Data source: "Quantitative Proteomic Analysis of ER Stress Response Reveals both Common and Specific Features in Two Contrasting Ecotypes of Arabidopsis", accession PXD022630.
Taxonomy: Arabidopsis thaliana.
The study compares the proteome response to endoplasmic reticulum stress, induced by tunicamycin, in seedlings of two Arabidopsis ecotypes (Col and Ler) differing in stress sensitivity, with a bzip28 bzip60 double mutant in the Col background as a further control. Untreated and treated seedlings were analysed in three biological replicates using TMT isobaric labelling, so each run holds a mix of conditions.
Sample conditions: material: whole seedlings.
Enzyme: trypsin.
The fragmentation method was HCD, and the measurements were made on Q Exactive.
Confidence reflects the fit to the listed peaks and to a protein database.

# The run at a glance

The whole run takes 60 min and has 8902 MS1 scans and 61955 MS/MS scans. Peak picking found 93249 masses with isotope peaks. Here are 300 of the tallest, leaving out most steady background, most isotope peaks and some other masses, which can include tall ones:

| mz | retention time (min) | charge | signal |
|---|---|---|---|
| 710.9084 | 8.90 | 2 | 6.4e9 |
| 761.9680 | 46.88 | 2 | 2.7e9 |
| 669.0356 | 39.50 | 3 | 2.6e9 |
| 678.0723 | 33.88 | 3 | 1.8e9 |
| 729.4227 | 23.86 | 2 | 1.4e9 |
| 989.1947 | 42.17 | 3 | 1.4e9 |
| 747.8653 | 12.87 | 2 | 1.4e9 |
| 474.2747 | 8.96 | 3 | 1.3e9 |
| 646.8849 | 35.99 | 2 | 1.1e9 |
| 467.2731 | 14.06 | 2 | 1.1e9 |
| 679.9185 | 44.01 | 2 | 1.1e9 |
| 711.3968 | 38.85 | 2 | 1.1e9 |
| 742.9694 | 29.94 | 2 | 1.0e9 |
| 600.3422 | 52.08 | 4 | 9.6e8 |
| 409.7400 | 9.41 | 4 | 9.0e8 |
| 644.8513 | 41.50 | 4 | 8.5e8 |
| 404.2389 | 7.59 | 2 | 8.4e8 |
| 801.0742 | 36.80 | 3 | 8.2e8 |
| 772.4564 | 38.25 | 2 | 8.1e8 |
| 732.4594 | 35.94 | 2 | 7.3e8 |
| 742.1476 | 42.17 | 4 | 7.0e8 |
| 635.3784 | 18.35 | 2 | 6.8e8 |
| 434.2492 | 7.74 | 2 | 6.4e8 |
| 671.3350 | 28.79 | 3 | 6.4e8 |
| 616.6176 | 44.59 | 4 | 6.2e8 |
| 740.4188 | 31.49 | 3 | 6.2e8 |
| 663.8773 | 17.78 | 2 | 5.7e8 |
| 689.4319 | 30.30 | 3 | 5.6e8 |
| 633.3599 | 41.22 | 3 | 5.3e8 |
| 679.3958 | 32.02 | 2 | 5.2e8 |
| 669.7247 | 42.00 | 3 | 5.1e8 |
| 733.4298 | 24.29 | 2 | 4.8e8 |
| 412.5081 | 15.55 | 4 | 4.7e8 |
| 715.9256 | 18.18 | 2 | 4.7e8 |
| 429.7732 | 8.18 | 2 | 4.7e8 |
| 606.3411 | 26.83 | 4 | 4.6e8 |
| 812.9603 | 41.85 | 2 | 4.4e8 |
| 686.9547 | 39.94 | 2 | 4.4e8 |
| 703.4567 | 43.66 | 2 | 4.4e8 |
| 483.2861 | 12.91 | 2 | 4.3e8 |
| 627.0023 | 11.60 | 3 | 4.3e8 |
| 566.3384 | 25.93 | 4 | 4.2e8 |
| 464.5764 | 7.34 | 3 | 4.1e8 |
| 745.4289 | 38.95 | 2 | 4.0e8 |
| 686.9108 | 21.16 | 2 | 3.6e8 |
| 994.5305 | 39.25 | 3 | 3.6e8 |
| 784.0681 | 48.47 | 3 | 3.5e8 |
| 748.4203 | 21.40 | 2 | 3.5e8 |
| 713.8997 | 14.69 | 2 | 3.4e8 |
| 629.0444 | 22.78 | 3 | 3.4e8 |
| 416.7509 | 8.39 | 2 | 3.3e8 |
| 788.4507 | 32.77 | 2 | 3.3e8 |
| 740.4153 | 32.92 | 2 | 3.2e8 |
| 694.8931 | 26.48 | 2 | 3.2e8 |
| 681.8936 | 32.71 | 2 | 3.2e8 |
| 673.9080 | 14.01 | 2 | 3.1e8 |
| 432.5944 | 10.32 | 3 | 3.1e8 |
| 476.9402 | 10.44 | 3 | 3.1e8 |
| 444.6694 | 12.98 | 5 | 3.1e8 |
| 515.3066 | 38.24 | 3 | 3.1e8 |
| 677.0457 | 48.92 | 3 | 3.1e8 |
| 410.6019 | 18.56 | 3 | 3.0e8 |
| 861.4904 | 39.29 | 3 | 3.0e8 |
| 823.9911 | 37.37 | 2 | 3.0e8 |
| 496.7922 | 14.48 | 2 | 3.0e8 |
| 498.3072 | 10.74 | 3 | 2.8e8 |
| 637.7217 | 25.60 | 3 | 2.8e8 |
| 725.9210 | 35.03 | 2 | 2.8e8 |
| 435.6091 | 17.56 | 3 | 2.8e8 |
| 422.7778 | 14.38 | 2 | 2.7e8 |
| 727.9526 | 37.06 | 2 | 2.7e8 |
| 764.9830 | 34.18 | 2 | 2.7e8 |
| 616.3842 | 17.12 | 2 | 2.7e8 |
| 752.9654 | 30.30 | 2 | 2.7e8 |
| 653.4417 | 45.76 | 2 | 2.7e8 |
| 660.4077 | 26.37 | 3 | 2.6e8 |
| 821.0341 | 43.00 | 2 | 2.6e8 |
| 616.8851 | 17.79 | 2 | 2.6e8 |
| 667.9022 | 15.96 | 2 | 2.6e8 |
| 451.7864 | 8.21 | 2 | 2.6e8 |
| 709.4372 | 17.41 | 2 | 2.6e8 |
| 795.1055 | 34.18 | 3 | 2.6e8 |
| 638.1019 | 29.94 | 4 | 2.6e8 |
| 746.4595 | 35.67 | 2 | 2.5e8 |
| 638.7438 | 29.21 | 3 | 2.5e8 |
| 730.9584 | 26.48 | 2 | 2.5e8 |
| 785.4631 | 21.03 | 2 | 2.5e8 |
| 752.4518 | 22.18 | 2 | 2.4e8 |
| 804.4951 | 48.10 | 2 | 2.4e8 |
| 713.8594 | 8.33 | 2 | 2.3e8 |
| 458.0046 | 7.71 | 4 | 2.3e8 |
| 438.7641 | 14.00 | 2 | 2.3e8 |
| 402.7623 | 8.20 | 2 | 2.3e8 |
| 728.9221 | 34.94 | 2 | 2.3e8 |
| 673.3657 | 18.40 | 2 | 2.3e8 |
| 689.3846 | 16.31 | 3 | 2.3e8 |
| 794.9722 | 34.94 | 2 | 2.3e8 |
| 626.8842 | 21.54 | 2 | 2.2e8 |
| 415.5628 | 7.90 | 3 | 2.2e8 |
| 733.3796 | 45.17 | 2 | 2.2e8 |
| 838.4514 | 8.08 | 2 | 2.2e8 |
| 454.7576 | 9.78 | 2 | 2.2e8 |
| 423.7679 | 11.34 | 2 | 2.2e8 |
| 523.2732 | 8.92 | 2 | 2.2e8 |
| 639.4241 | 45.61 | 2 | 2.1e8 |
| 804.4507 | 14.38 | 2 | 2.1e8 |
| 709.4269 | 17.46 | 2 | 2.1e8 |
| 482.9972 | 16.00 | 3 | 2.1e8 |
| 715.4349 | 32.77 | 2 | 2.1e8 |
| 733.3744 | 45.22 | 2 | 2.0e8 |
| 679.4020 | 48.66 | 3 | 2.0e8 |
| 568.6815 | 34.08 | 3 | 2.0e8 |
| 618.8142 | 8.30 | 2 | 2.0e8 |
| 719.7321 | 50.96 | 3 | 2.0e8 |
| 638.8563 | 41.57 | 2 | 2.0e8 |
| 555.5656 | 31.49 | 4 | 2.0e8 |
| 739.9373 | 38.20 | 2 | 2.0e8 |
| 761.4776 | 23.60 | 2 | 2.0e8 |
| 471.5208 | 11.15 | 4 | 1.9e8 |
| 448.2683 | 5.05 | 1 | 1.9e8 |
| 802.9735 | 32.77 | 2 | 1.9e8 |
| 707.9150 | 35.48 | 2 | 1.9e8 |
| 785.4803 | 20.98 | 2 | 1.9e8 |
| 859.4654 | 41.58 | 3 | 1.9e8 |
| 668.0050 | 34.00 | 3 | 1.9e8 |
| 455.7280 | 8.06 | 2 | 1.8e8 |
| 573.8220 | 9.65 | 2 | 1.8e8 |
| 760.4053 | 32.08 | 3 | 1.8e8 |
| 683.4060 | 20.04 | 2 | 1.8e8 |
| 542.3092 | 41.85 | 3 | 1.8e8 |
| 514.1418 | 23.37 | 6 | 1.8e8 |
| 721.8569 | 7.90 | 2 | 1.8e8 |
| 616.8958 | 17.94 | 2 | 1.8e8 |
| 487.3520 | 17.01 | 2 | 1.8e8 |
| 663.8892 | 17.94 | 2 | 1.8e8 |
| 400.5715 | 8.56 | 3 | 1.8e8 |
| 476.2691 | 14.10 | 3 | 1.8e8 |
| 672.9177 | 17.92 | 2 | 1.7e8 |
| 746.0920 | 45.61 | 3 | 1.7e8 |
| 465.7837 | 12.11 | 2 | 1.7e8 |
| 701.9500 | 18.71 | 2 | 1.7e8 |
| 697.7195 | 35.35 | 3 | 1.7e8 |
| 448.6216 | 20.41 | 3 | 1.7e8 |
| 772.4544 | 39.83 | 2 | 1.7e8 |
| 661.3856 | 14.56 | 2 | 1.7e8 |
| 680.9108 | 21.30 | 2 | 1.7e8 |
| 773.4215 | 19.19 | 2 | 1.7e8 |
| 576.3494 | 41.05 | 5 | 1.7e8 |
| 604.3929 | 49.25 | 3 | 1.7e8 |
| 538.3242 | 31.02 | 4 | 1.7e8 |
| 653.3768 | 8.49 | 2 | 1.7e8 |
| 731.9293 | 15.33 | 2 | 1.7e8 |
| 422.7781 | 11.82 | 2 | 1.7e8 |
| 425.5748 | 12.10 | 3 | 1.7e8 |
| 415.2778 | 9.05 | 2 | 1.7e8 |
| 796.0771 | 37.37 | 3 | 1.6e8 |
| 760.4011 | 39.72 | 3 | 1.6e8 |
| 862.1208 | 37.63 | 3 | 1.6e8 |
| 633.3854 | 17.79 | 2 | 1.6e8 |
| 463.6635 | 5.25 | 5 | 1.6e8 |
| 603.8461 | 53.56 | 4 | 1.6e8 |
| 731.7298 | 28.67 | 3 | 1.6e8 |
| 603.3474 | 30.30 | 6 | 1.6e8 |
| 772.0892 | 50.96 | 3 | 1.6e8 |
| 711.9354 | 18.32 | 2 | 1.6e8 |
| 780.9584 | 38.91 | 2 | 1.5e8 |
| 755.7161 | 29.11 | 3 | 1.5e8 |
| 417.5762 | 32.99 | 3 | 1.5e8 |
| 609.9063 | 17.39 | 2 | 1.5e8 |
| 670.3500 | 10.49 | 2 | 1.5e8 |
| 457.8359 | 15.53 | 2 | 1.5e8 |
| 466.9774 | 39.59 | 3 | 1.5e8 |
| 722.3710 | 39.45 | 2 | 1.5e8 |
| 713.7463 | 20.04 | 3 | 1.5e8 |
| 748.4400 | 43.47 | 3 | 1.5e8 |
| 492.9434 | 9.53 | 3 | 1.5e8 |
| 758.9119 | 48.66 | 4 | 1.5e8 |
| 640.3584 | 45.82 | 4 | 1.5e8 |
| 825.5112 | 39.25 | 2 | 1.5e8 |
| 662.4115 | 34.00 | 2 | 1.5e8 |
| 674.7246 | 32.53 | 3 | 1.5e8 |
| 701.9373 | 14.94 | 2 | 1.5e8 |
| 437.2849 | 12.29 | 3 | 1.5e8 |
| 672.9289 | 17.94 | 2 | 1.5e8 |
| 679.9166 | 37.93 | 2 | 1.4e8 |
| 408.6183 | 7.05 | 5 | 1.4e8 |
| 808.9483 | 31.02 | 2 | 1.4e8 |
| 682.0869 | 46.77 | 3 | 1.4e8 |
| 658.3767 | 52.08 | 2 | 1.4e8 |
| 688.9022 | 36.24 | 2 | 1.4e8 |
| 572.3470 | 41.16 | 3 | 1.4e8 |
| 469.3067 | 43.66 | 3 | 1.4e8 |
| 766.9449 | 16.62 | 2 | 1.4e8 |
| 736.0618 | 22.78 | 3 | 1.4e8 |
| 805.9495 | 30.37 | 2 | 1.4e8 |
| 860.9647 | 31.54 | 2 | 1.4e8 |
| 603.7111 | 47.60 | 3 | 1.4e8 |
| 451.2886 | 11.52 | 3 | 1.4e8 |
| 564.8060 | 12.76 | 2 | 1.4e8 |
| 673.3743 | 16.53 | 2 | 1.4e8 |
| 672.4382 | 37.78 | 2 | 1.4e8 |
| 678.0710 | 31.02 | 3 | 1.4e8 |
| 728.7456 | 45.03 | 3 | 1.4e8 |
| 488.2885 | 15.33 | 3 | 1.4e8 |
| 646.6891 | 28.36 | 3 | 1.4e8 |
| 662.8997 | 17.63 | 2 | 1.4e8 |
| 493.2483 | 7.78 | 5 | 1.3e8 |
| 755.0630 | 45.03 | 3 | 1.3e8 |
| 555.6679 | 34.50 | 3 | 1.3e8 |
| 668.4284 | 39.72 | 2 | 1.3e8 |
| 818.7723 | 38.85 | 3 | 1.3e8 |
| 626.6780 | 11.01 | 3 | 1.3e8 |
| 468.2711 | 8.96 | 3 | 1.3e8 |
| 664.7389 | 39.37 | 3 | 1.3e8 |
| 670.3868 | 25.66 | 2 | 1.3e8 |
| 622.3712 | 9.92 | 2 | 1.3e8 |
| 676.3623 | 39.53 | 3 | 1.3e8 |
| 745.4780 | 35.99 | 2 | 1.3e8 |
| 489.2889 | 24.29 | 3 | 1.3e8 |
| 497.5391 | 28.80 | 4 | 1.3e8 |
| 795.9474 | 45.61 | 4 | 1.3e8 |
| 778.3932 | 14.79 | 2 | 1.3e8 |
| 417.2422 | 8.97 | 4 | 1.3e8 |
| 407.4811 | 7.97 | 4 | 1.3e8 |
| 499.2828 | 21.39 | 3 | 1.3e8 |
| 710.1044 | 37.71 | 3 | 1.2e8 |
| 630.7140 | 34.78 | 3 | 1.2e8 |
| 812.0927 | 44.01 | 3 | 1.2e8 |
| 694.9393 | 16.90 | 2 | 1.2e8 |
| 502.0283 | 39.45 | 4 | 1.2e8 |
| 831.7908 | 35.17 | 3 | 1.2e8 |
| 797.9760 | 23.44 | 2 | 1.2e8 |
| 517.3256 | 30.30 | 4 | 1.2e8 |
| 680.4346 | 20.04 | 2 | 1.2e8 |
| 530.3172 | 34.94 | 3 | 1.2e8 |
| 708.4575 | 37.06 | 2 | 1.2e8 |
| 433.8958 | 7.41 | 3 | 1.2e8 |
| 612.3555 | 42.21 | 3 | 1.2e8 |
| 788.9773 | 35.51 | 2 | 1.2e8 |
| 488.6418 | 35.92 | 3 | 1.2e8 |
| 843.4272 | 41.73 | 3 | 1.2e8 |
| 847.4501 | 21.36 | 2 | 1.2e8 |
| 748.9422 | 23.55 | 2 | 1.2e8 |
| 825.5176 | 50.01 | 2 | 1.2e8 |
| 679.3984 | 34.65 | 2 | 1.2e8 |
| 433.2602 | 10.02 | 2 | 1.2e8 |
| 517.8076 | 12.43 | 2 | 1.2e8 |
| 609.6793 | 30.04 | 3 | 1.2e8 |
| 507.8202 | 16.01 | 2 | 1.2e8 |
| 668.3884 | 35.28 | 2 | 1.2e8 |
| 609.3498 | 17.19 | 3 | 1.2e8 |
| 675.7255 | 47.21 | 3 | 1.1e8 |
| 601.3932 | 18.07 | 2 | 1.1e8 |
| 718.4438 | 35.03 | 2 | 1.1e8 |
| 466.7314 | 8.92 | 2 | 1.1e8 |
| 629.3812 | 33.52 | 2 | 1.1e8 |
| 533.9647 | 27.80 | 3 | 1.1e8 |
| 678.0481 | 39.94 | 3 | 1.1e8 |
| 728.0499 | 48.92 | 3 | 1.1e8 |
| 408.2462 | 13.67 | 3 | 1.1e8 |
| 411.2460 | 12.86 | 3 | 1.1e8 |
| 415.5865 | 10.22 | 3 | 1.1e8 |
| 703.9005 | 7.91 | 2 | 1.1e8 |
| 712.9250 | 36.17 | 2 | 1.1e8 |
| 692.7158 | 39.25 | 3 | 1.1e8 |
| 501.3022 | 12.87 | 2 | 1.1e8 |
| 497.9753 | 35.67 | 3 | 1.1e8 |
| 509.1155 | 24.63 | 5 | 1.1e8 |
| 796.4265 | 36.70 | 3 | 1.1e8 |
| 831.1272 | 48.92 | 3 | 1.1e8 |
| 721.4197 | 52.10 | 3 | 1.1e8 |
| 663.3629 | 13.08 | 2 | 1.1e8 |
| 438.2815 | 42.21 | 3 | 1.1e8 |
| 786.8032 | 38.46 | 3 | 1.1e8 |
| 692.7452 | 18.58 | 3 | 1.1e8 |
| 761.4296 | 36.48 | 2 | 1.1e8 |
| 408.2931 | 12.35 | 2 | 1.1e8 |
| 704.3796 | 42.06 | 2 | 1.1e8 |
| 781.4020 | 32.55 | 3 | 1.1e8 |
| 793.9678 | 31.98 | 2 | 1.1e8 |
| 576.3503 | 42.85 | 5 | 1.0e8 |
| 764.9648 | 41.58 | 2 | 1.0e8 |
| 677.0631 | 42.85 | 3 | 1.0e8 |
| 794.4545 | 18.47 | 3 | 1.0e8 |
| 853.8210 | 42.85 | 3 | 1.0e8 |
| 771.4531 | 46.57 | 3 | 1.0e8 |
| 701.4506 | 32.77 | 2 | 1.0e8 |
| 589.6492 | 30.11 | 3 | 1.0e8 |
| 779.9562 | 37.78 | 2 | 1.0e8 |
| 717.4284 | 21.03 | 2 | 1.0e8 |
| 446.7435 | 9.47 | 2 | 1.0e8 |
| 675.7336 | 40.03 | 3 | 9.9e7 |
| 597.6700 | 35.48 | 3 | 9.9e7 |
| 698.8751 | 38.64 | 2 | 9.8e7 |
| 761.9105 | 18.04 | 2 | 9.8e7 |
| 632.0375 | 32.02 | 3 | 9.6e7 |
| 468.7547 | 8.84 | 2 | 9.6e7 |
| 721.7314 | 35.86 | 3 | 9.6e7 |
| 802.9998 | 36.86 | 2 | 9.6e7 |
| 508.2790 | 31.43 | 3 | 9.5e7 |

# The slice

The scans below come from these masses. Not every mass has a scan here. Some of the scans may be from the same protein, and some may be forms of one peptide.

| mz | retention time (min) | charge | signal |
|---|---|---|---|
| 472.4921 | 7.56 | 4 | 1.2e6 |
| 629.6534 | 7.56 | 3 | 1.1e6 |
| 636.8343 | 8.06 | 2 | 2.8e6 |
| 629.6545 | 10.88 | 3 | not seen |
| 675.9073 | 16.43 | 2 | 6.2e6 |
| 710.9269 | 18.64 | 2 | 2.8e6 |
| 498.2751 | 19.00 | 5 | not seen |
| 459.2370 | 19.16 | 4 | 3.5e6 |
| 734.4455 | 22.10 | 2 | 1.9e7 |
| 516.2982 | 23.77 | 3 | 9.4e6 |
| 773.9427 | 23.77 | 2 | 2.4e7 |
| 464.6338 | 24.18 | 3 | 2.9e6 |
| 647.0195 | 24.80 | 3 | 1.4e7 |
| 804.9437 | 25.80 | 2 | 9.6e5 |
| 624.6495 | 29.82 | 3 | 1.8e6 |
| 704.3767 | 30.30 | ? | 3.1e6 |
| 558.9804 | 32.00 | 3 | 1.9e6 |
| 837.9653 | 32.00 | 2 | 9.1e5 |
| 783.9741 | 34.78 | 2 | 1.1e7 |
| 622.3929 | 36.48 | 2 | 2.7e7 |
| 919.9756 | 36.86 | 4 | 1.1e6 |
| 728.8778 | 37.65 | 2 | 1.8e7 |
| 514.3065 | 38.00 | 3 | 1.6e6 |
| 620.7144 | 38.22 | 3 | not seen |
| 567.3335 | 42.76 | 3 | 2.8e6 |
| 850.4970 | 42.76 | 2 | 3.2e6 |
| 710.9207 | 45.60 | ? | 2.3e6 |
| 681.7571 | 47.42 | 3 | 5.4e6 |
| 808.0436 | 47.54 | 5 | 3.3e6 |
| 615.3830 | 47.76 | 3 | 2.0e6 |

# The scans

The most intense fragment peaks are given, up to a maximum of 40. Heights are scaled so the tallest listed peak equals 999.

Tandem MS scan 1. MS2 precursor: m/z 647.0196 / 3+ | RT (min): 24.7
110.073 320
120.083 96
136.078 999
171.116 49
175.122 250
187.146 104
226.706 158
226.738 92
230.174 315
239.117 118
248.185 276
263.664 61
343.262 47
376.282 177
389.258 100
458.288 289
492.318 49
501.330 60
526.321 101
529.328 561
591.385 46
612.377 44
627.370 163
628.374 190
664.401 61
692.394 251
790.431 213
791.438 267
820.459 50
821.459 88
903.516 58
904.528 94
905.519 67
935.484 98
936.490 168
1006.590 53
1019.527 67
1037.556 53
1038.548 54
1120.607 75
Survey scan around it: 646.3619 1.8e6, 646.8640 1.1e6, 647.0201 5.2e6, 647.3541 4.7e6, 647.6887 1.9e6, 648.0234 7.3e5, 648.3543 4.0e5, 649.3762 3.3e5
Assignment: [+229.1629]-IDAYQDTLYTHTLR [99%]
From: Pectinesterase/pectinesterase inhibitor 18 (PME18, Q1JPL7)
Fragment matches: Y immonium 136.078, b3+ 529.328, H immonium 110.073, tag ion 230.174, b2+ 458.288, b4+ 692.394, y1+ 175.122, y6+ 790.431, y5+ 627.370, internal-TH 239.117, y4+ 526.321, y3+ 389.258, b6+ 935.484, y4++ 263.664, a4+ 664.401, a3+ 501.330, y7+ 903.516, b5+ 820.459, b1+ 343.262

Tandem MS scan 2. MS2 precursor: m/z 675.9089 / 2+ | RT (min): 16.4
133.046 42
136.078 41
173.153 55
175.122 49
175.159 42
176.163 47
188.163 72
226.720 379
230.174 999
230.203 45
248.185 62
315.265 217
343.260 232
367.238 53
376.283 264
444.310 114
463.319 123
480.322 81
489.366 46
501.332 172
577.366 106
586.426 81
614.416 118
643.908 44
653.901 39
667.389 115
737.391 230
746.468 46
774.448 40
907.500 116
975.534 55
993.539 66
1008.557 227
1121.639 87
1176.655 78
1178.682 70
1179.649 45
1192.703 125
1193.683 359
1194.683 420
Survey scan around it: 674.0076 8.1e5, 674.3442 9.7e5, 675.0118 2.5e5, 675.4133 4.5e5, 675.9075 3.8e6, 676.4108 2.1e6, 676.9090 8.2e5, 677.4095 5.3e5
Assignment: [+229.1629]-LTGIC[+57.0215]NSK[+229.1629] [99%]
From: hypothetical protein (AT9943_LOCUS17379, A0A7G2F5K2)
Fragment matches: tag ion 230.174, y1+ 376.283, b1+ 343.260, y4+ 737.391, y7+ 1008.557, a1+ 315.265, b3+ 501.332, y2+ 463.319, b4+ 614.416, y6+ 907.500, precursor-NH3++ 667.389, b2+ 444.310, y3+ 577.366, a4+ 586.426, b7+ 975.534, C(cam) immonium 133.046, b5+ 774.448

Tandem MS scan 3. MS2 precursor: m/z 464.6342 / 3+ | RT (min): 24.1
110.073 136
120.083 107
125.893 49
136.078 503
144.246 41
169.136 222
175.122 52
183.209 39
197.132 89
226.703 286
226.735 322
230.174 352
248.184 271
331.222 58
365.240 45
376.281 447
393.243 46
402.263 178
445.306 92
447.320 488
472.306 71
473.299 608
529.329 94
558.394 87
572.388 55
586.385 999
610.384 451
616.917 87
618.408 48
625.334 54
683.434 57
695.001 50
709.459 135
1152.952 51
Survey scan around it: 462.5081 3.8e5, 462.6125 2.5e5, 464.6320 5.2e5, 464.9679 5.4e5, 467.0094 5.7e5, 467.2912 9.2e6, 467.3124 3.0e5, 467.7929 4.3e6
Assignment: [+229.1629]-TAALPVYAK[+229.1629] [99%]
From: Beta-glucosidase 21 (BGLU21, Q9C525) (or a close relative)
Fragment matches: b4+ 586.385, b3+ 473.299, Y immonium 136.078, y2+ 447.320, y3+ 610.384, y1+ 376.281, tag ion 230.174, internal-PV-CO 169.136, b2+ 402.263, y4+ 709.459, a3+ 445.306, internal-PV 197.132, a4+ 558.394, b1+ 331.222, b5+ 683.434

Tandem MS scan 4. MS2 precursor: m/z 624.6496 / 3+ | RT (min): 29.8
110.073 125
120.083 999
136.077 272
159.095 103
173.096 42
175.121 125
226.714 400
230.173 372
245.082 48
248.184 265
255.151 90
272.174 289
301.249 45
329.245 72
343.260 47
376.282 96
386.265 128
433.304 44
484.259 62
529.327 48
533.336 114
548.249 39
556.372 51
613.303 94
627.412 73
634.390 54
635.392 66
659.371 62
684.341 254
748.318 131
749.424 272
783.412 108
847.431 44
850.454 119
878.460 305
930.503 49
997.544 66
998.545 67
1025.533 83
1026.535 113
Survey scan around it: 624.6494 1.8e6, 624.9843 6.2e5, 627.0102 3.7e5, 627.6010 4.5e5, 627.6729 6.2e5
Assignment: [+229.1629]-VGFTDEFVAEM[+15.9949]EPR [99%]
From: Glucose-6-phosphate isomerase 1, chloroplastic (PGI1, Q8H103)
Fragment matches: F immonium 120.083, tag ion 230.173, b6+ 878.460, y2+ 272.174, b5+ 749.424, y6-CH4SO+ 684.341, y6+ 748.318, b2+ 386.265, y1+ 175.121, a6+ 850.454, b3+ 533.336, y7-CH4SO+ 783.412, y5-CH4SO+ 613.303, y2-NH3+ 255.151, b7+ 1025.533, b1+ 329.245, a7+ M+1 998.545, a7+ 997.544, y4-CH4SO+ 484.259, b4+ 634.390, internal-DE 245.082, a1+ 301.249, y7+ 847.431, y4+ 548.249

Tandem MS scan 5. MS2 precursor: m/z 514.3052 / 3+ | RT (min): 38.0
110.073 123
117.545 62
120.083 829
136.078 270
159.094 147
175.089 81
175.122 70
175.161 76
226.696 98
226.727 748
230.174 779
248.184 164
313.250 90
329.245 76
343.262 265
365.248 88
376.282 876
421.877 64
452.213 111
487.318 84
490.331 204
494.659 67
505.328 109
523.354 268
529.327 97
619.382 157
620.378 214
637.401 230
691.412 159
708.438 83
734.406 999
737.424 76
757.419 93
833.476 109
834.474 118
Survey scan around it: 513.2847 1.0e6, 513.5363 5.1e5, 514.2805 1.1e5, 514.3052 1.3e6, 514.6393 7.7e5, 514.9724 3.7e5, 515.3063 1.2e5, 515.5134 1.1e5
Assignment: [+229.1629]-IFEDVANFK[+229.1629] [99%]
From: ENHANCED DISEASE RESISTANCE protein (DUF1336) (At5g35180, F4JYC1)
Fragment matches: b4+ 734.406, y1+ 376.282, F immonium 120.083, tag ion 230.174, y2+ 523.354, b1+ 343.262, y3+ 637.401, y3-NH3+ 620.378, b2+ 490.331, y4-NH3+ 691.412, b3+ 619.382, b5+ 833.476, y4+ 708.438

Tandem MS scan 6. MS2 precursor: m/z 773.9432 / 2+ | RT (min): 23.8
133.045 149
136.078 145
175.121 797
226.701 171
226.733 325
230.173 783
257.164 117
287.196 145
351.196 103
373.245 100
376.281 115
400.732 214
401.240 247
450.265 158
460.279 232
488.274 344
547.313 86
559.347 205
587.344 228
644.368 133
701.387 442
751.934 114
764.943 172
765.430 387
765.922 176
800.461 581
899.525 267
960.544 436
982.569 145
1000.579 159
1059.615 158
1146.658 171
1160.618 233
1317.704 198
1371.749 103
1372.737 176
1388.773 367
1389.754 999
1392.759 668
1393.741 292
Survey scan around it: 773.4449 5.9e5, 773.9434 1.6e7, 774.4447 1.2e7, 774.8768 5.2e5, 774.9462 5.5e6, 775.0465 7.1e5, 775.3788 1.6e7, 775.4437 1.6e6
Assignment: [+229.1629]-GNSVGGVVTC[+57.0215]IVR [99%]
From: Chorismate synthase, chloroplastic (EMB1144, P57720)
Fragment matches: y1+ 175.121, tag ion 230.173, b7+ 800.461, b6+ 701.387, y9+ 960.544, precursor-NH3++ 765.430, b3+ 488.274, b8+ 899.525, b2+ 401.240, b10+ 1160.618, a3+ 460.279, b4+ 587.344, a4+ 559.347, precursor-NH3++ M+1 765.922, precursor-H2O++ 764.943, y11+ 1146.658, b9+ 1000.579, y10+ 1059.615, C(cam) immonium 133.045, b9-H2O+ 982.569, b1+ 287.196, b5+ 644.368, y2-NH3+ 257.164, a2+ 373.245, y4+ 547.313

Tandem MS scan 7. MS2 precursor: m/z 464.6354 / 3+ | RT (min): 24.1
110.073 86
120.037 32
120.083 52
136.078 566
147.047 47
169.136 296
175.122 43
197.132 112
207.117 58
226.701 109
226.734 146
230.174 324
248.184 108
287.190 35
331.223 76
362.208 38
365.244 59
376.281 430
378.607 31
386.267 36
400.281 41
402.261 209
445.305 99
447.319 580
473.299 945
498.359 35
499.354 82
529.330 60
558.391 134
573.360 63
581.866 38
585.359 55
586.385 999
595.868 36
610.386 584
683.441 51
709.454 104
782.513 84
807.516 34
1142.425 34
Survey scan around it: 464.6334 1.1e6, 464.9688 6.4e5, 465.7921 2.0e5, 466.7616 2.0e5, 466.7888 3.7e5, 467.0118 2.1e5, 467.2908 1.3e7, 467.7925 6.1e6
The same precursor as scan 3 and at about the same time. Shared peaks include that scan's b2+, b3+, b4+, b5+, y1+, y2+, y3+ and y4+.
Assignment: [+229.1629]-TAALPVYAK[+229.1629] [99%]
From: Beta-glucosidase 21 (BGLU21, Q9C525) (or a close relative)
Fragment matches: b4+ 586.385, b3+ 473.299, y3+ 610.386, y2+ 447.319, Y immonium 136.078, y1+ 376.281, tag ion 230.174, internal-PV-CO 169.136, b2+ 402.261, a4+ 558.391, internal-PV 197.132, y4+ 709.454, a3+ 445.305, b6+ 782.513, b1+ 331.223, b5+ 683.441

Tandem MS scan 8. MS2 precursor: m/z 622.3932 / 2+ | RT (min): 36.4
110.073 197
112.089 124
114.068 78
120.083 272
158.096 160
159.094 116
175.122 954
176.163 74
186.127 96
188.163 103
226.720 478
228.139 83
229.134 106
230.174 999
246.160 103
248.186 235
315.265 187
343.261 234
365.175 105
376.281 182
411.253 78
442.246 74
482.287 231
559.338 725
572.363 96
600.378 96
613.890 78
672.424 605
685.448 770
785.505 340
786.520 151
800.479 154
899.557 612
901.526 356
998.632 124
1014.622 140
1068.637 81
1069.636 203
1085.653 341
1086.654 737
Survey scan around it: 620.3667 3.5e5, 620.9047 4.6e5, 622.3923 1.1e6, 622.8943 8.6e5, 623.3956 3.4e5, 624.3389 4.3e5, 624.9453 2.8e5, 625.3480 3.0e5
Assignment: [+229.1629]-LTDLLNVAR [99%]
From: Aldo-keto reductase family 4 member C8 (AKR4C8, O80944)
Fragment matches: tag ion 230.174, y1+ 175.122, y6+ 685.448, b3+ 559.338, b6+ 899.557, b4+ 672.424, y8+ 901.526, b5+ 785.505, b1+ 343.261, a1+ 315.265, y1-NH3+ 158.096, y7+ 800.479, b5+ M+1 786.520, b7+ 998.632, R-NH3 immonium 112.089, y2-NH3+ 229.134, y2+ 246.160, y5+ 572.363, internal-LN 228.139, y4-NH3+ 442.246

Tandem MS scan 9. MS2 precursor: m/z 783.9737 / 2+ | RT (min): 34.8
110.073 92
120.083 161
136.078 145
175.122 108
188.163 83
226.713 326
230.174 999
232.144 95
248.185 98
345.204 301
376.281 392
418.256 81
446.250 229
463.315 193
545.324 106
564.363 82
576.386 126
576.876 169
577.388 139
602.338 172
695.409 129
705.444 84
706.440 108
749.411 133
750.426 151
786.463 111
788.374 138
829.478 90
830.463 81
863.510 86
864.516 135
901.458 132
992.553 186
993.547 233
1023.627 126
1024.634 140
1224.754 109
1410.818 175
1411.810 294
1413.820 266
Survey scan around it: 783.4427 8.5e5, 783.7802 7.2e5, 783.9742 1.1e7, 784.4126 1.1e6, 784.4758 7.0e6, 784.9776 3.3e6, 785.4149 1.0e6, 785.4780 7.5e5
Assignment: [+229.1629]-DTVGFLEISK[+229.1629] [99%]
From: hypothetical protein (At2g35605, A0A178VYP2)
Fragment matches: tag ion 230.174, y1+ 376.281, b1+ 345.204, b2+ 446.250, y2+ 463.315, b4+ 602.338, F immonium 120.083, b5+ 749.411, b3+ 545.324, y4+ 705.444, a2+ 418.256

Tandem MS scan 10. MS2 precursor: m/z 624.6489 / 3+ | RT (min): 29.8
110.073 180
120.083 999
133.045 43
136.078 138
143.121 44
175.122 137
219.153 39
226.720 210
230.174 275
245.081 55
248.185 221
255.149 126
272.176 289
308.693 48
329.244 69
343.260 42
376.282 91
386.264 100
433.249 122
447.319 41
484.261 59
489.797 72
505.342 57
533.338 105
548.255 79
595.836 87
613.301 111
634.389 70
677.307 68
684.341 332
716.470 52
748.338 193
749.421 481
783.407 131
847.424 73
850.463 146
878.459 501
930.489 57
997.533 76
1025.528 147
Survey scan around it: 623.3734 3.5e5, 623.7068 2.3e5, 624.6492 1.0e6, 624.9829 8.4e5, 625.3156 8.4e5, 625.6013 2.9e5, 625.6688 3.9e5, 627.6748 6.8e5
Same precursor as scan 4 and at about the same time. Recurring here: that scan's b4+, b5+, b6+, b7+, y1+, y2+, y4+ and y7+.
Assignment: [+229.1629]-VGFTDEFVAEM[+15.9949]EPR [99%]
From: Glucose-6-phosphate isomerase 1, chloroplastic (PGI1, Q8H103)
Fragment matches: F immonium 120.083, b6+ 878.459, b5+ 749.421, y6-CH4SO+ 684.341, y2+ 272.176, tag ion 230.174, y6+ 748.338, b7+ 1025.528, a6+ 850.463, y1+ 175.122, y7-CH4SO+ 783.407, y2-NH3+ 255.149, y5-CH4SO+ 613.301, b3+ 533.338, b2+ 386.264, y4+ 548.255, a7+ 997.533, y7+ 847.424, b4+ 634.389, b1+ 329.244, y5+ 677.307, y4-CH4SO+ 484.261, y8-CH4SO+ 930.489, a3+ 505.342, internal-DE 245.081

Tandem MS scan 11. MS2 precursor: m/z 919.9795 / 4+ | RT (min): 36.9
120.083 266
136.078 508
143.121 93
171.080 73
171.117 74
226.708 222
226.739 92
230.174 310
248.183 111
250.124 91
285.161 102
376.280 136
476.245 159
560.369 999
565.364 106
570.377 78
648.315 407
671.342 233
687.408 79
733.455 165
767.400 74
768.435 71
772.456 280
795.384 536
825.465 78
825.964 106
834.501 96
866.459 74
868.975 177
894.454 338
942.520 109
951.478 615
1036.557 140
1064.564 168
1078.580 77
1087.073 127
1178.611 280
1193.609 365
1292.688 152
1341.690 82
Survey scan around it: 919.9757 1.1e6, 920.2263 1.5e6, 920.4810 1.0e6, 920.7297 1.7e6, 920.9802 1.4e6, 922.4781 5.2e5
Assignment: [+229.1629]-DSTDFVGLNYYTSTFSNYNEK[+229.1629]PDPSK[+229.1629] [99%]
From: Beta-glucosidase 21 (BGLU21, Q9C525)
Fragment matches: y3+ 560.369, b7+ 951.478, b5+ 795.384, Y immonium 136.078, b4+ 648.315, b6+ 894.454, tag ion 230.174, y5+ 772.456, b9+ 1178.611, F immonium 120.083, y11++ 868.975, b8+ 1064.564, y14++ 1036.557, y1+ 376.280, y15++ 1087.073, y12++ 942.520, y6++ 565.364, y10++ M+1 825.964, internal-GLN 285.161, internal-GL-CO 143.121, b10+ 1341.690, y10++ 825.465, y15-NH3++ 1078.580, a6+ 866.459, internal-GL 171.117, a5+ 767.400, y9++ 768.435

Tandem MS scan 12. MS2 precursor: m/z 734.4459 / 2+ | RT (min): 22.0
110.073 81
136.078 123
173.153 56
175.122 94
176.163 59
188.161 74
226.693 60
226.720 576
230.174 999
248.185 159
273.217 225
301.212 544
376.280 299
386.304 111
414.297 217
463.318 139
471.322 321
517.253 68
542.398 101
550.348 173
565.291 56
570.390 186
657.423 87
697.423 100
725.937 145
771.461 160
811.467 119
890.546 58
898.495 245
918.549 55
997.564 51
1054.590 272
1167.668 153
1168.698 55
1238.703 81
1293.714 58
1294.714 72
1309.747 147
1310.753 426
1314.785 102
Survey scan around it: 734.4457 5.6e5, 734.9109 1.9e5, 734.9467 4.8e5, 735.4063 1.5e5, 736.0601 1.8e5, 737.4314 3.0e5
Assignment: [+229.1629]-AIGVSNFSSK[+229.1629] [99%]
From: Aldo-keto reductase family 4 member C8 (AKR4C8, O80944) (or a close relative)
Fragment matches: tag ion 230.174, b1+ 301.212, b3+ 471.322, y1+ 376.280, y8+ 1054.590, y6+ 898.495, a1+ 273.217, b2+ 414.297, b4+ 570.390, y3+ 550.348, b6+ 771.461, y9+ 1167.668, precursor-NH3++ 725.937, y2+ 463.318, y5+ 811.467, a2+ 386.304, a4+ 542.398, y4+ 697.423, b5+ 657.423, a7+ 890.546, b7+ 918.549, y7+ 997.564

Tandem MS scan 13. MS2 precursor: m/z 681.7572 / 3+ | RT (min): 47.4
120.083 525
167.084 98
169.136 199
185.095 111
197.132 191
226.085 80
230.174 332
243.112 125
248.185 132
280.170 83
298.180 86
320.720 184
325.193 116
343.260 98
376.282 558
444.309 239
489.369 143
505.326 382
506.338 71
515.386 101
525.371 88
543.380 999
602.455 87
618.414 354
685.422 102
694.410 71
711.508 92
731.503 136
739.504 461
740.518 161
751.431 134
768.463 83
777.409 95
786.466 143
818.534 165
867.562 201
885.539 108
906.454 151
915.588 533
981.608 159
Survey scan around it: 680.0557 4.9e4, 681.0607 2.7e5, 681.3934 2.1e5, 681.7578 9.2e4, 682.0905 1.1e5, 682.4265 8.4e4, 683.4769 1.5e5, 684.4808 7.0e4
Assignment: [+229.1629]-LTVPVQNFPSLLEK[+229.1629] [99%]
From: U1-type domain-containing protein (Q8LDC0)
Fragment matches: b3+ 543.380, y1+ 376.282, y6+ 915.588, F immonium 120.083, b5+ 739.504, y2+ 505.326, y3+ 618.414, tag ion 230.174, b2+ 444.309, b6+ 867.562, internal-VP-CO 169.136, internal-VP 197.132, y5+ 818.534, b5+ M+1 740.518, b7+ 981.608, y4+ 731.503, internal-QN 243.112, internal-PVQ 325.193, internal-PS 185.095, a3+ 515.386, internal-PS-H2O 167.084, b1+ 343.260, a5+ 711.508, b3-H2O+ 525.371, internal-TVP 298.180, internal-TVP-H2O 280.170, y2+ M+1 506.338

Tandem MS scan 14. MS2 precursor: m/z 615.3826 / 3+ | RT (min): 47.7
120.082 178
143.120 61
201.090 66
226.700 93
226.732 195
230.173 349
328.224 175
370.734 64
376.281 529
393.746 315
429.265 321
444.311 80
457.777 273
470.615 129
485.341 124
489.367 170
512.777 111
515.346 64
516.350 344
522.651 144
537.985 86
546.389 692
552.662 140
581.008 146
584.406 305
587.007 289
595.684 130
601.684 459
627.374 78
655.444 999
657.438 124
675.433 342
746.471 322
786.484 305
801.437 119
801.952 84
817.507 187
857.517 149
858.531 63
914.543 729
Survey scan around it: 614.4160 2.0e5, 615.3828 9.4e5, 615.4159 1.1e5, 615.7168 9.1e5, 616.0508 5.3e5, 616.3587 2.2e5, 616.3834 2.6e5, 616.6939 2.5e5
Assignment: [+229.1629]-LAAVAMAGLAAEGLK[+229.1629] [99%]
From: hypothetical protein (AN1_LOCUS8576, A0A5S9X0A3)
Fragment matches: b5+ 655.444, b8+ 914.543, y3+ 546.389, y1+ 376.281, tag ion 230.173, y4+ 675.433, y5+ 746.471, b4+ 584.406, b6+ 786.484, y6+ 817.507, y2+ 489.367, b7+ 857.517, b3+ 485.341, internal-AE 201.090, b7+ M+1 858.531

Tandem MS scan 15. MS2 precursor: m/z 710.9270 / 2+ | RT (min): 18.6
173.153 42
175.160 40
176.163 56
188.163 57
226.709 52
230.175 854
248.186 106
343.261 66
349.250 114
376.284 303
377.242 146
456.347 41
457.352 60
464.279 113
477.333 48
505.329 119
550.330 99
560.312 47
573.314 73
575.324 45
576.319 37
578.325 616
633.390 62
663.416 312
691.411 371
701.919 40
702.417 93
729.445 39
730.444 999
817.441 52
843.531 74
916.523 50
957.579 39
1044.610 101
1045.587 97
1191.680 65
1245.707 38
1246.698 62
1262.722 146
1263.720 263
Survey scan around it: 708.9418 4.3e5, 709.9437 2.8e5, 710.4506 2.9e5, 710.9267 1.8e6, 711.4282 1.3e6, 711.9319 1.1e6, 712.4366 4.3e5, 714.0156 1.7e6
Assignment: [+229.1629]-FSNIPQEK[+229.1629] [99%]
From: Aldo-keto reductase family 4 member C8 (AKR4C8, O80944)
Fragment matches: y4+ 730.444, tag ion 230.175, b3+ 578.325, b4+ 691.411, a4+ 663.416, y1+ 376.284, b1+ 377.242, y2+ 505.329, a1+ 349.250, b2+ 464.279, y7+ 1044.610, a3+ 550.330, precursor-NH3++ 702.417, y5+ 843.531, y3+ 633.390, b6+ 916.523, b3-H2O+ 560.312, precursor-H2O++ 701.919, y6+ 957.579

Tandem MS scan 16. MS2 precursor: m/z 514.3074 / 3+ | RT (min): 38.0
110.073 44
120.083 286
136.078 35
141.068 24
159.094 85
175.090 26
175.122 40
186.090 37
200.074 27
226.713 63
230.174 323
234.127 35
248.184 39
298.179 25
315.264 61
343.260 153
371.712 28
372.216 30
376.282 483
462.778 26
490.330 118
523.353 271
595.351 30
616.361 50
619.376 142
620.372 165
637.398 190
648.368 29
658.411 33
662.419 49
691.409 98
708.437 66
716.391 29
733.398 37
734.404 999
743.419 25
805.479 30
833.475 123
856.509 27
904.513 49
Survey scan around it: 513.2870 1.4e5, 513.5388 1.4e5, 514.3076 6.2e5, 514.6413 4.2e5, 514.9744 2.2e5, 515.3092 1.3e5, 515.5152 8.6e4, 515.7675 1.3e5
Same precursor as scan 5 and at about the same time. The peaks in common include that scan's b2+, b3+, b4+, b5+, y1+, y2+, y3+ and y4+.
Assignment: [+229.1629]-IFEDVANFK[+229.1629] [99%]
From: ENHANCED DISEASE RESISTANCE protein (DUF1336) (At5g35180, F4JYC1)
Fragment matches: b4+ 734.404, y1+ 376.282, tag ion 230.174, F immonium 120.083, y2+ 523.353, y3+ 637.398, y3-NH3+ 620.372, b1+ 343.260, b3+ 619.376, b5+ 833.475, b2+ 490.330, y4-NH3+ 691.409, y4+ 708.437, a1+ 315.264, b6+ 904.513, internal-AN 186.090, a5+ 805.479, b4-H2O+ 716.391

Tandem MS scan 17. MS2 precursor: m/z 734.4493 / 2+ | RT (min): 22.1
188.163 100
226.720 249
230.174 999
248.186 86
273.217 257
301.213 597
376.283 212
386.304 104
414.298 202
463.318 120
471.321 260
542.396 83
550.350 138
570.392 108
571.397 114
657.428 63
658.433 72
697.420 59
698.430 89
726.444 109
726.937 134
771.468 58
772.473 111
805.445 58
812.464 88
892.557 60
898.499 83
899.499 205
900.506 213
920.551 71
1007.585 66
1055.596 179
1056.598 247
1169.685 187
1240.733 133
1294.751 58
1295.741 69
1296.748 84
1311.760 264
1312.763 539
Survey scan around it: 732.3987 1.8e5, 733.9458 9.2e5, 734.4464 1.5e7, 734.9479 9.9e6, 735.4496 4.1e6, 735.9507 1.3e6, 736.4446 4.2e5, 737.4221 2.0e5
Same precursor as scan 12 and at about the same time. Recurring here: that scan's b4+, b5+, b6+, y1+, y2+, y3+, y4+ and y6+.
Assignment: [+229.1629]-AIGVSNFSSK[+229.1629] [99%]
From: Aldo-keto reductase family 4 member C8 (AKR4C8, O80944) (or a close relative)
Fragment matches: tag ion 230.174, b1+ 301.213, b3+ 471.321, a1+ 273.217, y1+ 376.283, b2+ 414.298, y3+ 550.350, y2+ 463.318, b4+ 570.392, a2+ 386.304, a4+ 542.396, y6+ 898.499, b5+ 657.428, y4+ 697.420, b6+ 771.468

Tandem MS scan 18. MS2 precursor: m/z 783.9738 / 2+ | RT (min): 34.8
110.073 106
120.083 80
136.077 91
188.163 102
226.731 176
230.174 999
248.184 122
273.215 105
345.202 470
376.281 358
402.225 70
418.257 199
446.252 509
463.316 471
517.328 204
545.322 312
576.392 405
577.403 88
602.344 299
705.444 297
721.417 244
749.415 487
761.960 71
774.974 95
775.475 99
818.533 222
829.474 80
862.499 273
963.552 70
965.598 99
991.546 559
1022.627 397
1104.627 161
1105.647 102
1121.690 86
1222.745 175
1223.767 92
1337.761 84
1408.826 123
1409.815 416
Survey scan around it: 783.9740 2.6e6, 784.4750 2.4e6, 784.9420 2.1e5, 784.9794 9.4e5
Same precursor as scan 9 and at about the same time. Shared peaks include scan 9's b1+, b2+, b3+, b4+, b5+, y1+, y2+ and y4+.
Assignment: [+229.1629]-DTVGFLEISK[+229.1629] [99%]
From: hypothetical protein (At2g35605, A0A178VYP2)
Fragment matches: tag ion 230.174, b7+ 991.546, b2+ 446.252, b5+ 749.415, y2+ 463.316, b1+ 345.202, y7+ 1022.627, y1+ 376.281, b3+ 545.322, b4+ 602.344, y4+ 705.444, b6+ 862.499, a5+ 721.417, y5+ 818.533, a3+ 517.328, a2+ 418.257, y9+ 1222.745, b8+ 1104.627, b8+ M+1 1105.647, precursor-H2O++ M+1 775.475, y6+ 965.598, precursor-H2O++ 774.974, y9+ M+1 1223.767, y8+ 1121.690, F immonium 120.083, a7+ 963.552

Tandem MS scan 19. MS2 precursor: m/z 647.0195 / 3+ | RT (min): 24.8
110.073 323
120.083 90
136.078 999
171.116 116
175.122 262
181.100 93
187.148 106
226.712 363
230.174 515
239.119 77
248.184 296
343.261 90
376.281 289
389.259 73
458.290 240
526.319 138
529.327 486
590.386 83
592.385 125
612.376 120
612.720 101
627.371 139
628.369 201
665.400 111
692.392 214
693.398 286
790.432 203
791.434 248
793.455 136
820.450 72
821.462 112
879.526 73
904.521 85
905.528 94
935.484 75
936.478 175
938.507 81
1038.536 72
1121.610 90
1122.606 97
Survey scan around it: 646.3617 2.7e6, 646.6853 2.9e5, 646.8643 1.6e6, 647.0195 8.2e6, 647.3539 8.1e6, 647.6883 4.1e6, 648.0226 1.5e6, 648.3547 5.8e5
Same precursor as scan 1 and at about the same time. Recurring here: scan 1's b4+, b5+, b6+, y1+, y3+, y4+, y5+ and y6+.
Assignment: [+229.1629]-IDAYQDTLYTHTLR [99%]
From: Pectinesterase/pectinesterase inhibitor 18 (PME18, Q1JPL7)
Fragment matches: Y immonium 136.078, tag ion 230.174, b3+ 529.327, H immonium 110.073, y1+ 175.122, b2+ 458.290, b4+ 692.392, y6+ 790.432, y5+ 627.371, y4+ 526.319, b1+ 343.261, internal-TH 239.119, b6+ 935.484, y3+ 389.259, b5+ 820.450

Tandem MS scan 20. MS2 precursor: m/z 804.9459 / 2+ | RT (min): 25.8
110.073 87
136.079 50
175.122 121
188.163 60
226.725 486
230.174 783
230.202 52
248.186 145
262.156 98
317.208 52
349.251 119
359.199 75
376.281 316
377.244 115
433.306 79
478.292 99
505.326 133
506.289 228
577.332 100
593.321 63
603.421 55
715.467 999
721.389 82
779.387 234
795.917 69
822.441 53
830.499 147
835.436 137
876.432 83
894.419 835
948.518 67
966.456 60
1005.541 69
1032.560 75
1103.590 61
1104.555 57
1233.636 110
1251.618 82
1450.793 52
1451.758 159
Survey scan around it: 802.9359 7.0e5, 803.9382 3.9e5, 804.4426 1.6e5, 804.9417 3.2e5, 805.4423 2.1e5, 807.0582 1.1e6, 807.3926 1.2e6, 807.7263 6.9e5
Assignment: [+229.1629]-FEASDDPLEK[+229.1629] [99%]
From: ABC transporter G family member 11 (ABCG11, Q8RXN0)
Fragment matches: y4+ 715.467, b6+ 894.419, tag ion 230.174, y1+ 376.281, b5+ 779.387, b2+ 506.289, y5+ 830.499, y2+ 505.326, a1+ 349.251, b1+ 377.244, b3+ 577.332, a2+ 478.292, y7+ 1032.560, y8+ 1103.590, b8+ 1104.555

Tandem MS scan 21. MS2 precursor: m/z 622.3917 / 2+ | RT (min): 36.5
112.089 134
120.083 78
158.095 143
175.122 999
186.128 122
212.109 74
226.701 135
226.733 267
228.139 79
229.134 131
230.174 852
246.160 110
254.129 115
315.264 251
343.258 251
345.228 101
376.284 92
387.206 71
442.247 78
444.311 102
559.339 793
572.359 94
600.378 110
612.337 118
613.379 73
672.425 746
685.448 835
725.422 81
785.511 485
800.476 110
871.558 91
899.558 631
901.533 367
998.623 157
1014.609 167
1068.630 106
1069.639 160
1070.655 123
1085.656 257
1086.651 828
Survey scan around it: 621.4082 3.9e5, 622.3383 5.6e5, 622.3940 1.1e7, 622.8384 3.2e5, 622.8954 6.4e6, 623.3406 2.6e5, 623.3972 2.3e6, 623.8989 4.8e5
Same precursor as scan 8 and at about the same time. Shared peaks include scan 8's b6+, b7+, y1+, y2+, y5+, y6+, y7+ and y8+.
Assignment: [+229.1629]-LTDLLNVAR [99%]
From: Aldo-keto reductase family 4 member C8 (AKR4C8, O80944)
Fragment matches: y1+ 175.122, tag ion 230.174, y6+ 685.448, b3+ 559.339, b4+ 672.425, b6+ 899.558, b5+ 785.511, y8+ 901.533, a1+ 315.264, b1+ 343.258, b7+ 998.623, y1-NH3+ 158.095, R-NH3 immonium 112.089, y2-NH3+ 229.134, y7+ 800.476, y2+ 246.160, b2+ 444.311, y3+ 345.228, y5+ 572.359, a6+ 871.558, internal-LN 228.139, y4-NH3+ 442.247, precursor-H2O++ 613.379

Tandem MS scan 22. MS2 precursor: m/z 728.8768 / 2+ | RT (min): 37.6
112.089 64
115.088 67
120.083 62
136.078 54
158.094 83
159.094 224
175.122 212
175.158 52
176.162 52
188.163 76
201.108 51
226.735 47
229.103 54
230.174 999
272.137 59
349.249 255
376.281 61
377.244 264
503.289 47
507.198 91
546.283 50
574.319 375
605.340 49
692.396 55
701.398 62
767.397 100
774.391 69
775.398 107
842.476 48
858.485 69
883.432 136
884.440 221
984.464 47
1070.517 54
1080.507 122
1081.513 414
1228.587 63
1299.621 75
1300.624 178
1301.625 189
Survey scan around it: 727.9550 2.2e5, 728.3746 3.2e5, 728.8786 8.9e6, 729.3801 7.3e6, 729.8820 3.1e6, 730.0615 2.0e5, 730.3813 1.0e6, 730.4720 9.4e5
Assignment: [+229.1629]-FPMYDWVGGR [90%]
From: Glucose-6-phosphate isomerase 1, chloroplastic (PGI1, Q8H103)
Fragment matches: tag ion 230.174, y5+ 574.319, b1+ 377.244, a1+ 349.249, W immonium 159.094, y1+ 175.122, b5+ 883.432, y9+ 1080.507, internal-PMYD 507.198, y1-NH3+ 158.094, R-NH3 immonium 112.089, F immonium 120.083, y3-NH3+ 272.137, Y immonium 136.078, b3+ 605.340

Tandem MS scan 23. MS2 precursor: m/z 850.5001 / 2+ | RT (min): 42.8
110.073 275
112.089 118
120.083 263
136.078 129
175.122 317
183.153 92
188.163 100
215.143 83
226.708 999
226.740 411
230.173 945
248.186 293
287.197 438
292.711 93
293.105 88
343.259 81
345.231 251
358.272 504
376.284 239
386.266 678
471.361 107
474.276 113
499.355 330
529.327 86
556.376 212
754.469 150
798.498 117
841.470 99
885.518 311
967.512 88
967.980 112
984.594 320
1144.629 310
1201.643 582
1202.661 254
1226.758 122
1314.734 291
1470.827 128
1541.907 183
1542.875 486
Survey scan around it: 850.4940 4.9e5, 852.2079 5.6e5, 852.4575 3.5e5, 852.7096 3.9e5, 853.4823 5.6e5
Assignment: [+229.1629]-GVIGPTMVIEELGR [99%]
From: ENHANCED DISEASE RESISTANCE protein (DUF1336) (At5g35180, F4JYC1)
Fragment matches: tag ion 230.173, b2+ 386.266, y11+ 1201.643, a2+ 358.272, b1+ 287.197, b3+ 499.355, b8+ 984.594, y1+ 175.122, b7+ 885.518, y10+ 1144.629, y12+ 1314.734, y11+ M+1 1202.661, y3+ 345.231, b4+ 556.376, R-NH3 immonium 112.089, y4+ 474.276, a3+ 471.361

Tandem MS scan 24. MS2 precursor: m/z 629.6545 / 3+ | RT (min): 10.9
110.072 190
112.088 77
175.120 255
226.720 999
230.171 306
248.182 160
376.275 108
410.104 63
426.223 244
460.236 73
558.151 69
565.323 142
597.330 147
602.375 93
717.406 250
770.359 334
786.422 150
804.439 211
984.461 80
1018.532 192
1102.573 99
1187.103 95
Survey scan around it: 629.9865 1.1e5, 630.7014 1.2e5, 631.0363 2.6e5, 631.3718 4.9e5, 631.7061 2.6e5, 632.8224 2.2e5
Assignment: [+229.1629]-LGTTDSVDVGTADHNR [99%]
From: Beta-glucosidase 21 (BGLU21, Q9C525)
Fragment matches: y7+ 770.359, tag ion 230.171, y1+ 175.120, b5+ 717.406, y3+ 426.223, b6+ 804.439, b8+ 1018.532, H immonium 110.072, b6-H2O+ 786.422, b4+ 602.375, y9+ 984.461, R-NH3 immonium 112.088

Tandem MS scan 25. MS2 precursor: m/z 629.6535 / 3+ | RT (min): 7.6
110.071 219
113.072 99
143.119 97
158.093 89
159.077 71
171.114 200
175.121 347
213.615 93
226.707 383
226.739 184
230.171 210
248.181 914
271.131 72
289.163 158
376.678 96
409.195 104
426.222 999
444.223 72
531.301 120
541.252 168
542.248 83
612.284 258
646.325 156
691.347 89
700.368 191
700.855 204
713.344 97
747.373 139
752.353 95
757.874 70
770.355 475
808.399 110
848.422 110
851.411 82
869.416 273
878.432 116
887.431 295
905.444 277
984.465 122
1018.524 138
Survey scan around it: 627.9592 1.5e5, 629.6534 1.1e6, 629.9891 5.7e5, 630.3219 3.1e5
Same precursor as scan 24, but 3 min earlier. The peaks in common include that scan's b8+, y1+, y3+, y7+ and y9+.
Assignment: [+229.1629]-LGTTDSVDVGTADHNR [90%]
From: Beta-glucosidase 21 (BGLU21, Q9C525)
Fragment matches: y3+ 426.222, y7+ 770.355, y1+ 175.121, y8+ 869.416, y5+ 612.284, H immonium 110.071, tag ion 230.171, y4+ 541.252, y2+ 289.163, b8+ 1018.524, y9+ 984.465, b15-NH3++ 848.422, y3-NH3+ 409.195, y6+ 713.344, y7-H2O++ 376.678, y7-H2O+ 752.353, y3++ 213.615, y1-NH3+ 158.093, y10++ 542.248, y8-H2O+ 851.411, y4++ 271.131, internal-GT 159.077

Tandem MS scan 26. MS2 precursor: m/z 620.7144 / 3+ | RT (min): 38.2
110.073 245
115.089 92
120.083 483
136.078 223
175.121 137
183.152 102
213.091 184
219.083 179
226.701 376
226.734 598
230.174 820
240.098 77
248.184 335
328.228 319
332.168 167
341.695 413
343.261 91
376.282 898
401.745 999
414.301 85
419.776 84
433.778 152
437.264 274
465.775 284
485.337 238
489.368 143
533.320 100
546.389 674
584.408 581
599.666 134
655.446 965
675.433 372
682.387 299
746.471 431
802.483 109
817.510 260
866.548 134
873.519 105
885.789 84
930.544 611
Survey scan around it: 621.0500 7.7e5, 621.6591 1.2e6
Compared with scan 14, this peptide measures about 16.00 Da heavier. Shared peaks include scan 14's b4+, b5+, y1+, y2+, y3+, y4+, y5+ and y6+. Shifted by that mass: scan 14's b6+ to 802.483, b7+ to 873.519, b8+ to 930.544.
Assignment: [+229.1629]-LAAVAM[+15.9949]AGLAAEGLK[+229.1629] [99%]
From: hypothetical protein (AN1_LOCUS8576, A0A5S9X0A3)
Fragment matches: b5+ 655.446, y1+ 376.282, tag ion 230.174, y3+ 546.389, b8+ 930.544, b4+ 584.408, y5+ 746.471, y4+ 675.433, y6+ 817.510, b3+ 485.337, internal-AM[+15.9949] 219.083, y2+ 489.368, b8-CH4SO+ 866.548, b6+ 802.483, b7+ 873.519, b1+ 343.261, b2+ 414.301

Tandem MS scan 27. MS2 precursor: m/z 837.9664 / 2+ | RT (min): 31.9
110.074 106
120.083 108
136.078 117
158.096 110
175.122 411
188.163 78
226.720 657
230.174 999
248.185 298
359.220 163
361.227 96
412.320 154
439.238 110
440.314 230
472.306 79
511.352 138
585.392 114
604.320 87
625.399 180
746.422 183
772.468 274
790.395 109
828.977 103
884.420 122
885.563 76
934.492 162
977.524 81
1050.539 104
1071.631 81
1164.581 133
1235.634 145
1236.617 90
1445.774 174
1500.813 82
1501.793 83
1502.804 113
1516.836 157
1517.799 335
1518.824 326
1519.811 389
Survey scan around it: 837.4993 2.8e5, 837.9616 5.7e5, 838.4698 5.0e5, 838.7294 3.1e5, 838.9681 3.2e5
Assignment: [+229.1629]-PLANFIGENEVSR [99%]
From: hypothetical protein (At2g35605, A0A178VYP2)
Fragment matches: tag ion 230.174, y1+ 175.122, b5+ 772.468, b2+ 440.314, b4+ 625.399, a2+ 412.320, y11+ 1235.634, b3+ 511.352, y10+ 1164.581, b12+ M+2 1502.804, y1-NH3+ 158.096, y7+ 790.395, F immonium 120.083, y9+ 1050.539, precursor-H2O++ 828.977, y3+ 361.227, y11+ M+1 1236.617, y5+ 604.320, b12+ M+1 1501.793, b12+ 1500.813, b8+ 1071.631, b6+ 885.563

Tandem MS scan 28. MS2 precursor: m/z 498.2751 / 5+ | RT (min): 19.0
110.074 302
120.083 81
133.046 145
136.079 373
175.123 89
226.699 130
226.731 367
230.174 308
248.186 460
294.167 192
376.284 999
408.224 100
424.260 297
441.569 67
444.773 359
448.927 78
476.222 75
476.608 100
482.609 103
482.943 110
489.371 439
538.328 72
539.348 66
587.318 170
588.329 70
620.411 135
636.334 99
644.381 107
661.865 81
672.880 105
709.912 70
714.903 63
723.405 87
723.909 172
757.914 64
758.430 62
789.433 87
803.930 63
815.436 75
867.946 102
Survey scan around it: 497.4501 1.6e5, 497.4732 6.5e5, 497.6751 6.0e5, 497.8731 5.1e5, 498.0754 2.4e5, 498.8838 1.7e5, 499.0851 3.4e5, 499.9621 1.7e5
Assignment: unidentified

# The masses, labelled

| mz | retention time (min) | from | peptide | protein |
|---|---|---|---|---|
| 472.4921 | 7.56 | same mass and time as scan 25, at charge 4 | [+229.1629]-LGTTDSVDVGTADHNR | BGLU21 |
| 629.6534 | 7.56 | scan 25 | [+229.1629]-LGTTDSVDVGTADHNR | BGLU21 |
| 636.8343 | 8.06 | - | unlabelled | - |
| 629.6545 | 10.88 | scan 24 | [+229.1629]-LGTTDSVDVGTADHNR | BGLU21 |
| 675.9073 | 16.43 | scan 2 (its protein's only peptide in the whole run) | [+229.1629]-LTGIC[+57.0215]NSK[+229.1629] | hypothetical protein (A0A7G2F5K2) (rests on one peptide) |
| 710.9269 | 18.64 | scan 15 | [+229.1629]-FSNIPQEK[+229.1629] | AKR4C8 |
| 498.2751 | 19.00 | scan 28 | unlabelled | - |
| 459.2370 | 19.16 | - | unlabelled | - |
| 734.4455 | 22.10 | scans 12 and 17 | [+229.1629]-AIGVSNFSSK[+229.1629] | AKR4C8 (or a close relative) |
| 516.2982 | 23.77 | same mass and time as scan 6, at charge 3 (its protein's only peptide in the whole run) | [+229.1629]-GNSVGGVVTC[+57.0215]IVR | EMB1144 (rests on one peptide) |
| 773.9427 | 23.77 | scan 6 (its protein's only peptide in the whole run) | [+229.1629]-GNSVGGVVTC[+57.0215]IVR | EMB1144 (rests on one peptide) |
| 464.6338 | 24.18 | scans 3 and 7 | [+229.1629]-TAALPVYAK[+229.1629] | BGLU21 (or a close relative) |
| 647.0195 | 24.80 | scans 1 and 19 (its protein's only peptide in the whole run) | [+229.1629]-IDAYQDTLYTHTLR | PME18 (rests on one peptide) |
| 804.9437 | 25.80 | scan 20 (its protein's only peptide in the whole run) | [+229.1629]-FEASDDPLEK[+229.1629] | ABCG11 (rests on one peptide) |
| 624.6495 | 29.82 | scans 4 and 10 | [+229.1629]-VGFTDEFVAEM[+15.9949]EPR | PGI1 |
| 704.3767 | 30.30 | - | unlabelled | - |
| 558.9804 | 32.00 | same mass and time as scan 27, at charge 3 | [+229.1629]-PLANFIGENEVSR | hypothetical protein (A0A178VYP2) |
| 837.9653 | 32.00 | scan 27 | [+229.1629]-PLANFIGENEVSR | hypothetical protein (A0A178VYP2) |
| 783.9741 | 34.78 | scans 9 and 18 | [+229.1629]-DTVGFLEISK[+229.1629] | hypothetical protein (A0A178VYP2) |
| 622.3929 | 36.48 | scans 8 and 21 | [+229.1629]-LTDLLNVAR | AKR4C8 |
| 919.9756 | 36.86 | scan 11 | [+229.1629]-DSTDFVGLNYYTSTFSNYNEK[+229.1629]PDPSK[+229.1629] | BGLU21 |
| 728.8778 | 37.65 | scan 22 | [+229.1629]-FPMYDWVGGR | PGI1 |
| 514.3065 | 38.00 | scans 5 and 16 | [+229.1629]-IFEDVANFK[+229.1629] | ENHANCED DISEASE RESISTANCE protein (DUF1336) (F4JYC1) |
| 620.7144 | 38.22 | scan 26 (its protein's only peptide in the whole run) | [+229.1629]-LAAVAM[+15.9949]AGLAAEGLK[+229.1629] | hypothetical protein (A0A5S9X0A3) (rests on one peptide) |
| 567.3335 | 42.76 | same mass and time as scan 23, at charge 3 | [+229.1629]-GVIGPTMVIEELGR | ENHANCED DISEASE RESISTANCE protein (DUF1336) (F4JYC1) |
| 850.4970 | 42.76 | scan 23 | [+229.1629]-GVIGPTMVIEELGR | ENHANCED DISEASE RESISTANCE protein (DUF1336) (F4JYC1) |
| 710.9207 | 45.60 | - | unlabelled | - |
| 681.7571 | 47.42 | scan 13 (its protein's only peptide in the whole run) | [+229.1629]-LTVPVQNFPSLLEK[+229.1629] | U1-type domain-containing protein (Q8LDC0) (rests on one peptide) |
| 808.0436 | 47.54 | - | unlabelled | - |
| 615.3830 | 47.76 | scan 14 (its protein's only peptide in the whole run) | [+229.1629]-LAAVAMAGLAAEGLK[+229.1629] | hypothetical protein (A0A5S9X0A3) (rests on one peptide) |

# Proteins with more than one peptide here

- Scans 3, 7, 11, 24 and 25: 3 peptides of Beta-glucosidase 21 (BGLU21, Q9C525). These scans cover residues 336-361, 388-396 and 425-440 of its 524 residues. 1 of the peptides could also come from a close relative.
- Scans 4, 10 and 22: 2 peptides of Glucose-6-phosphate isomerase 1, chloroplastic (PGI1, Q8H103). These scans cover residues 97-110 and 299-308 of its 613 residues.
- Scans 5, 16 and 23: 2 peptides of ENHANCED DISEASE RESISTANCE protein (DUF1336) (At5g35180, F4JYC1). These scans cover residues 108-121 and 272-280 of its 811 residues.
- Scans 8, 12, 15, 17 and 21: 3 peptides of Aldo-keto reductase family 4 member C8 (AKR4C8, O80944). These scans cover residues 150-159, 161-169 and 278-285 of its 311 residues. 1 of the peptides could also come from a close relative.
- Scans 9, 18 and 27: 2 peptides of hypothetical protein (At2g35605, A0A178VYP2). These scans cover residues 39-51 and 90-99 of its 109 residues.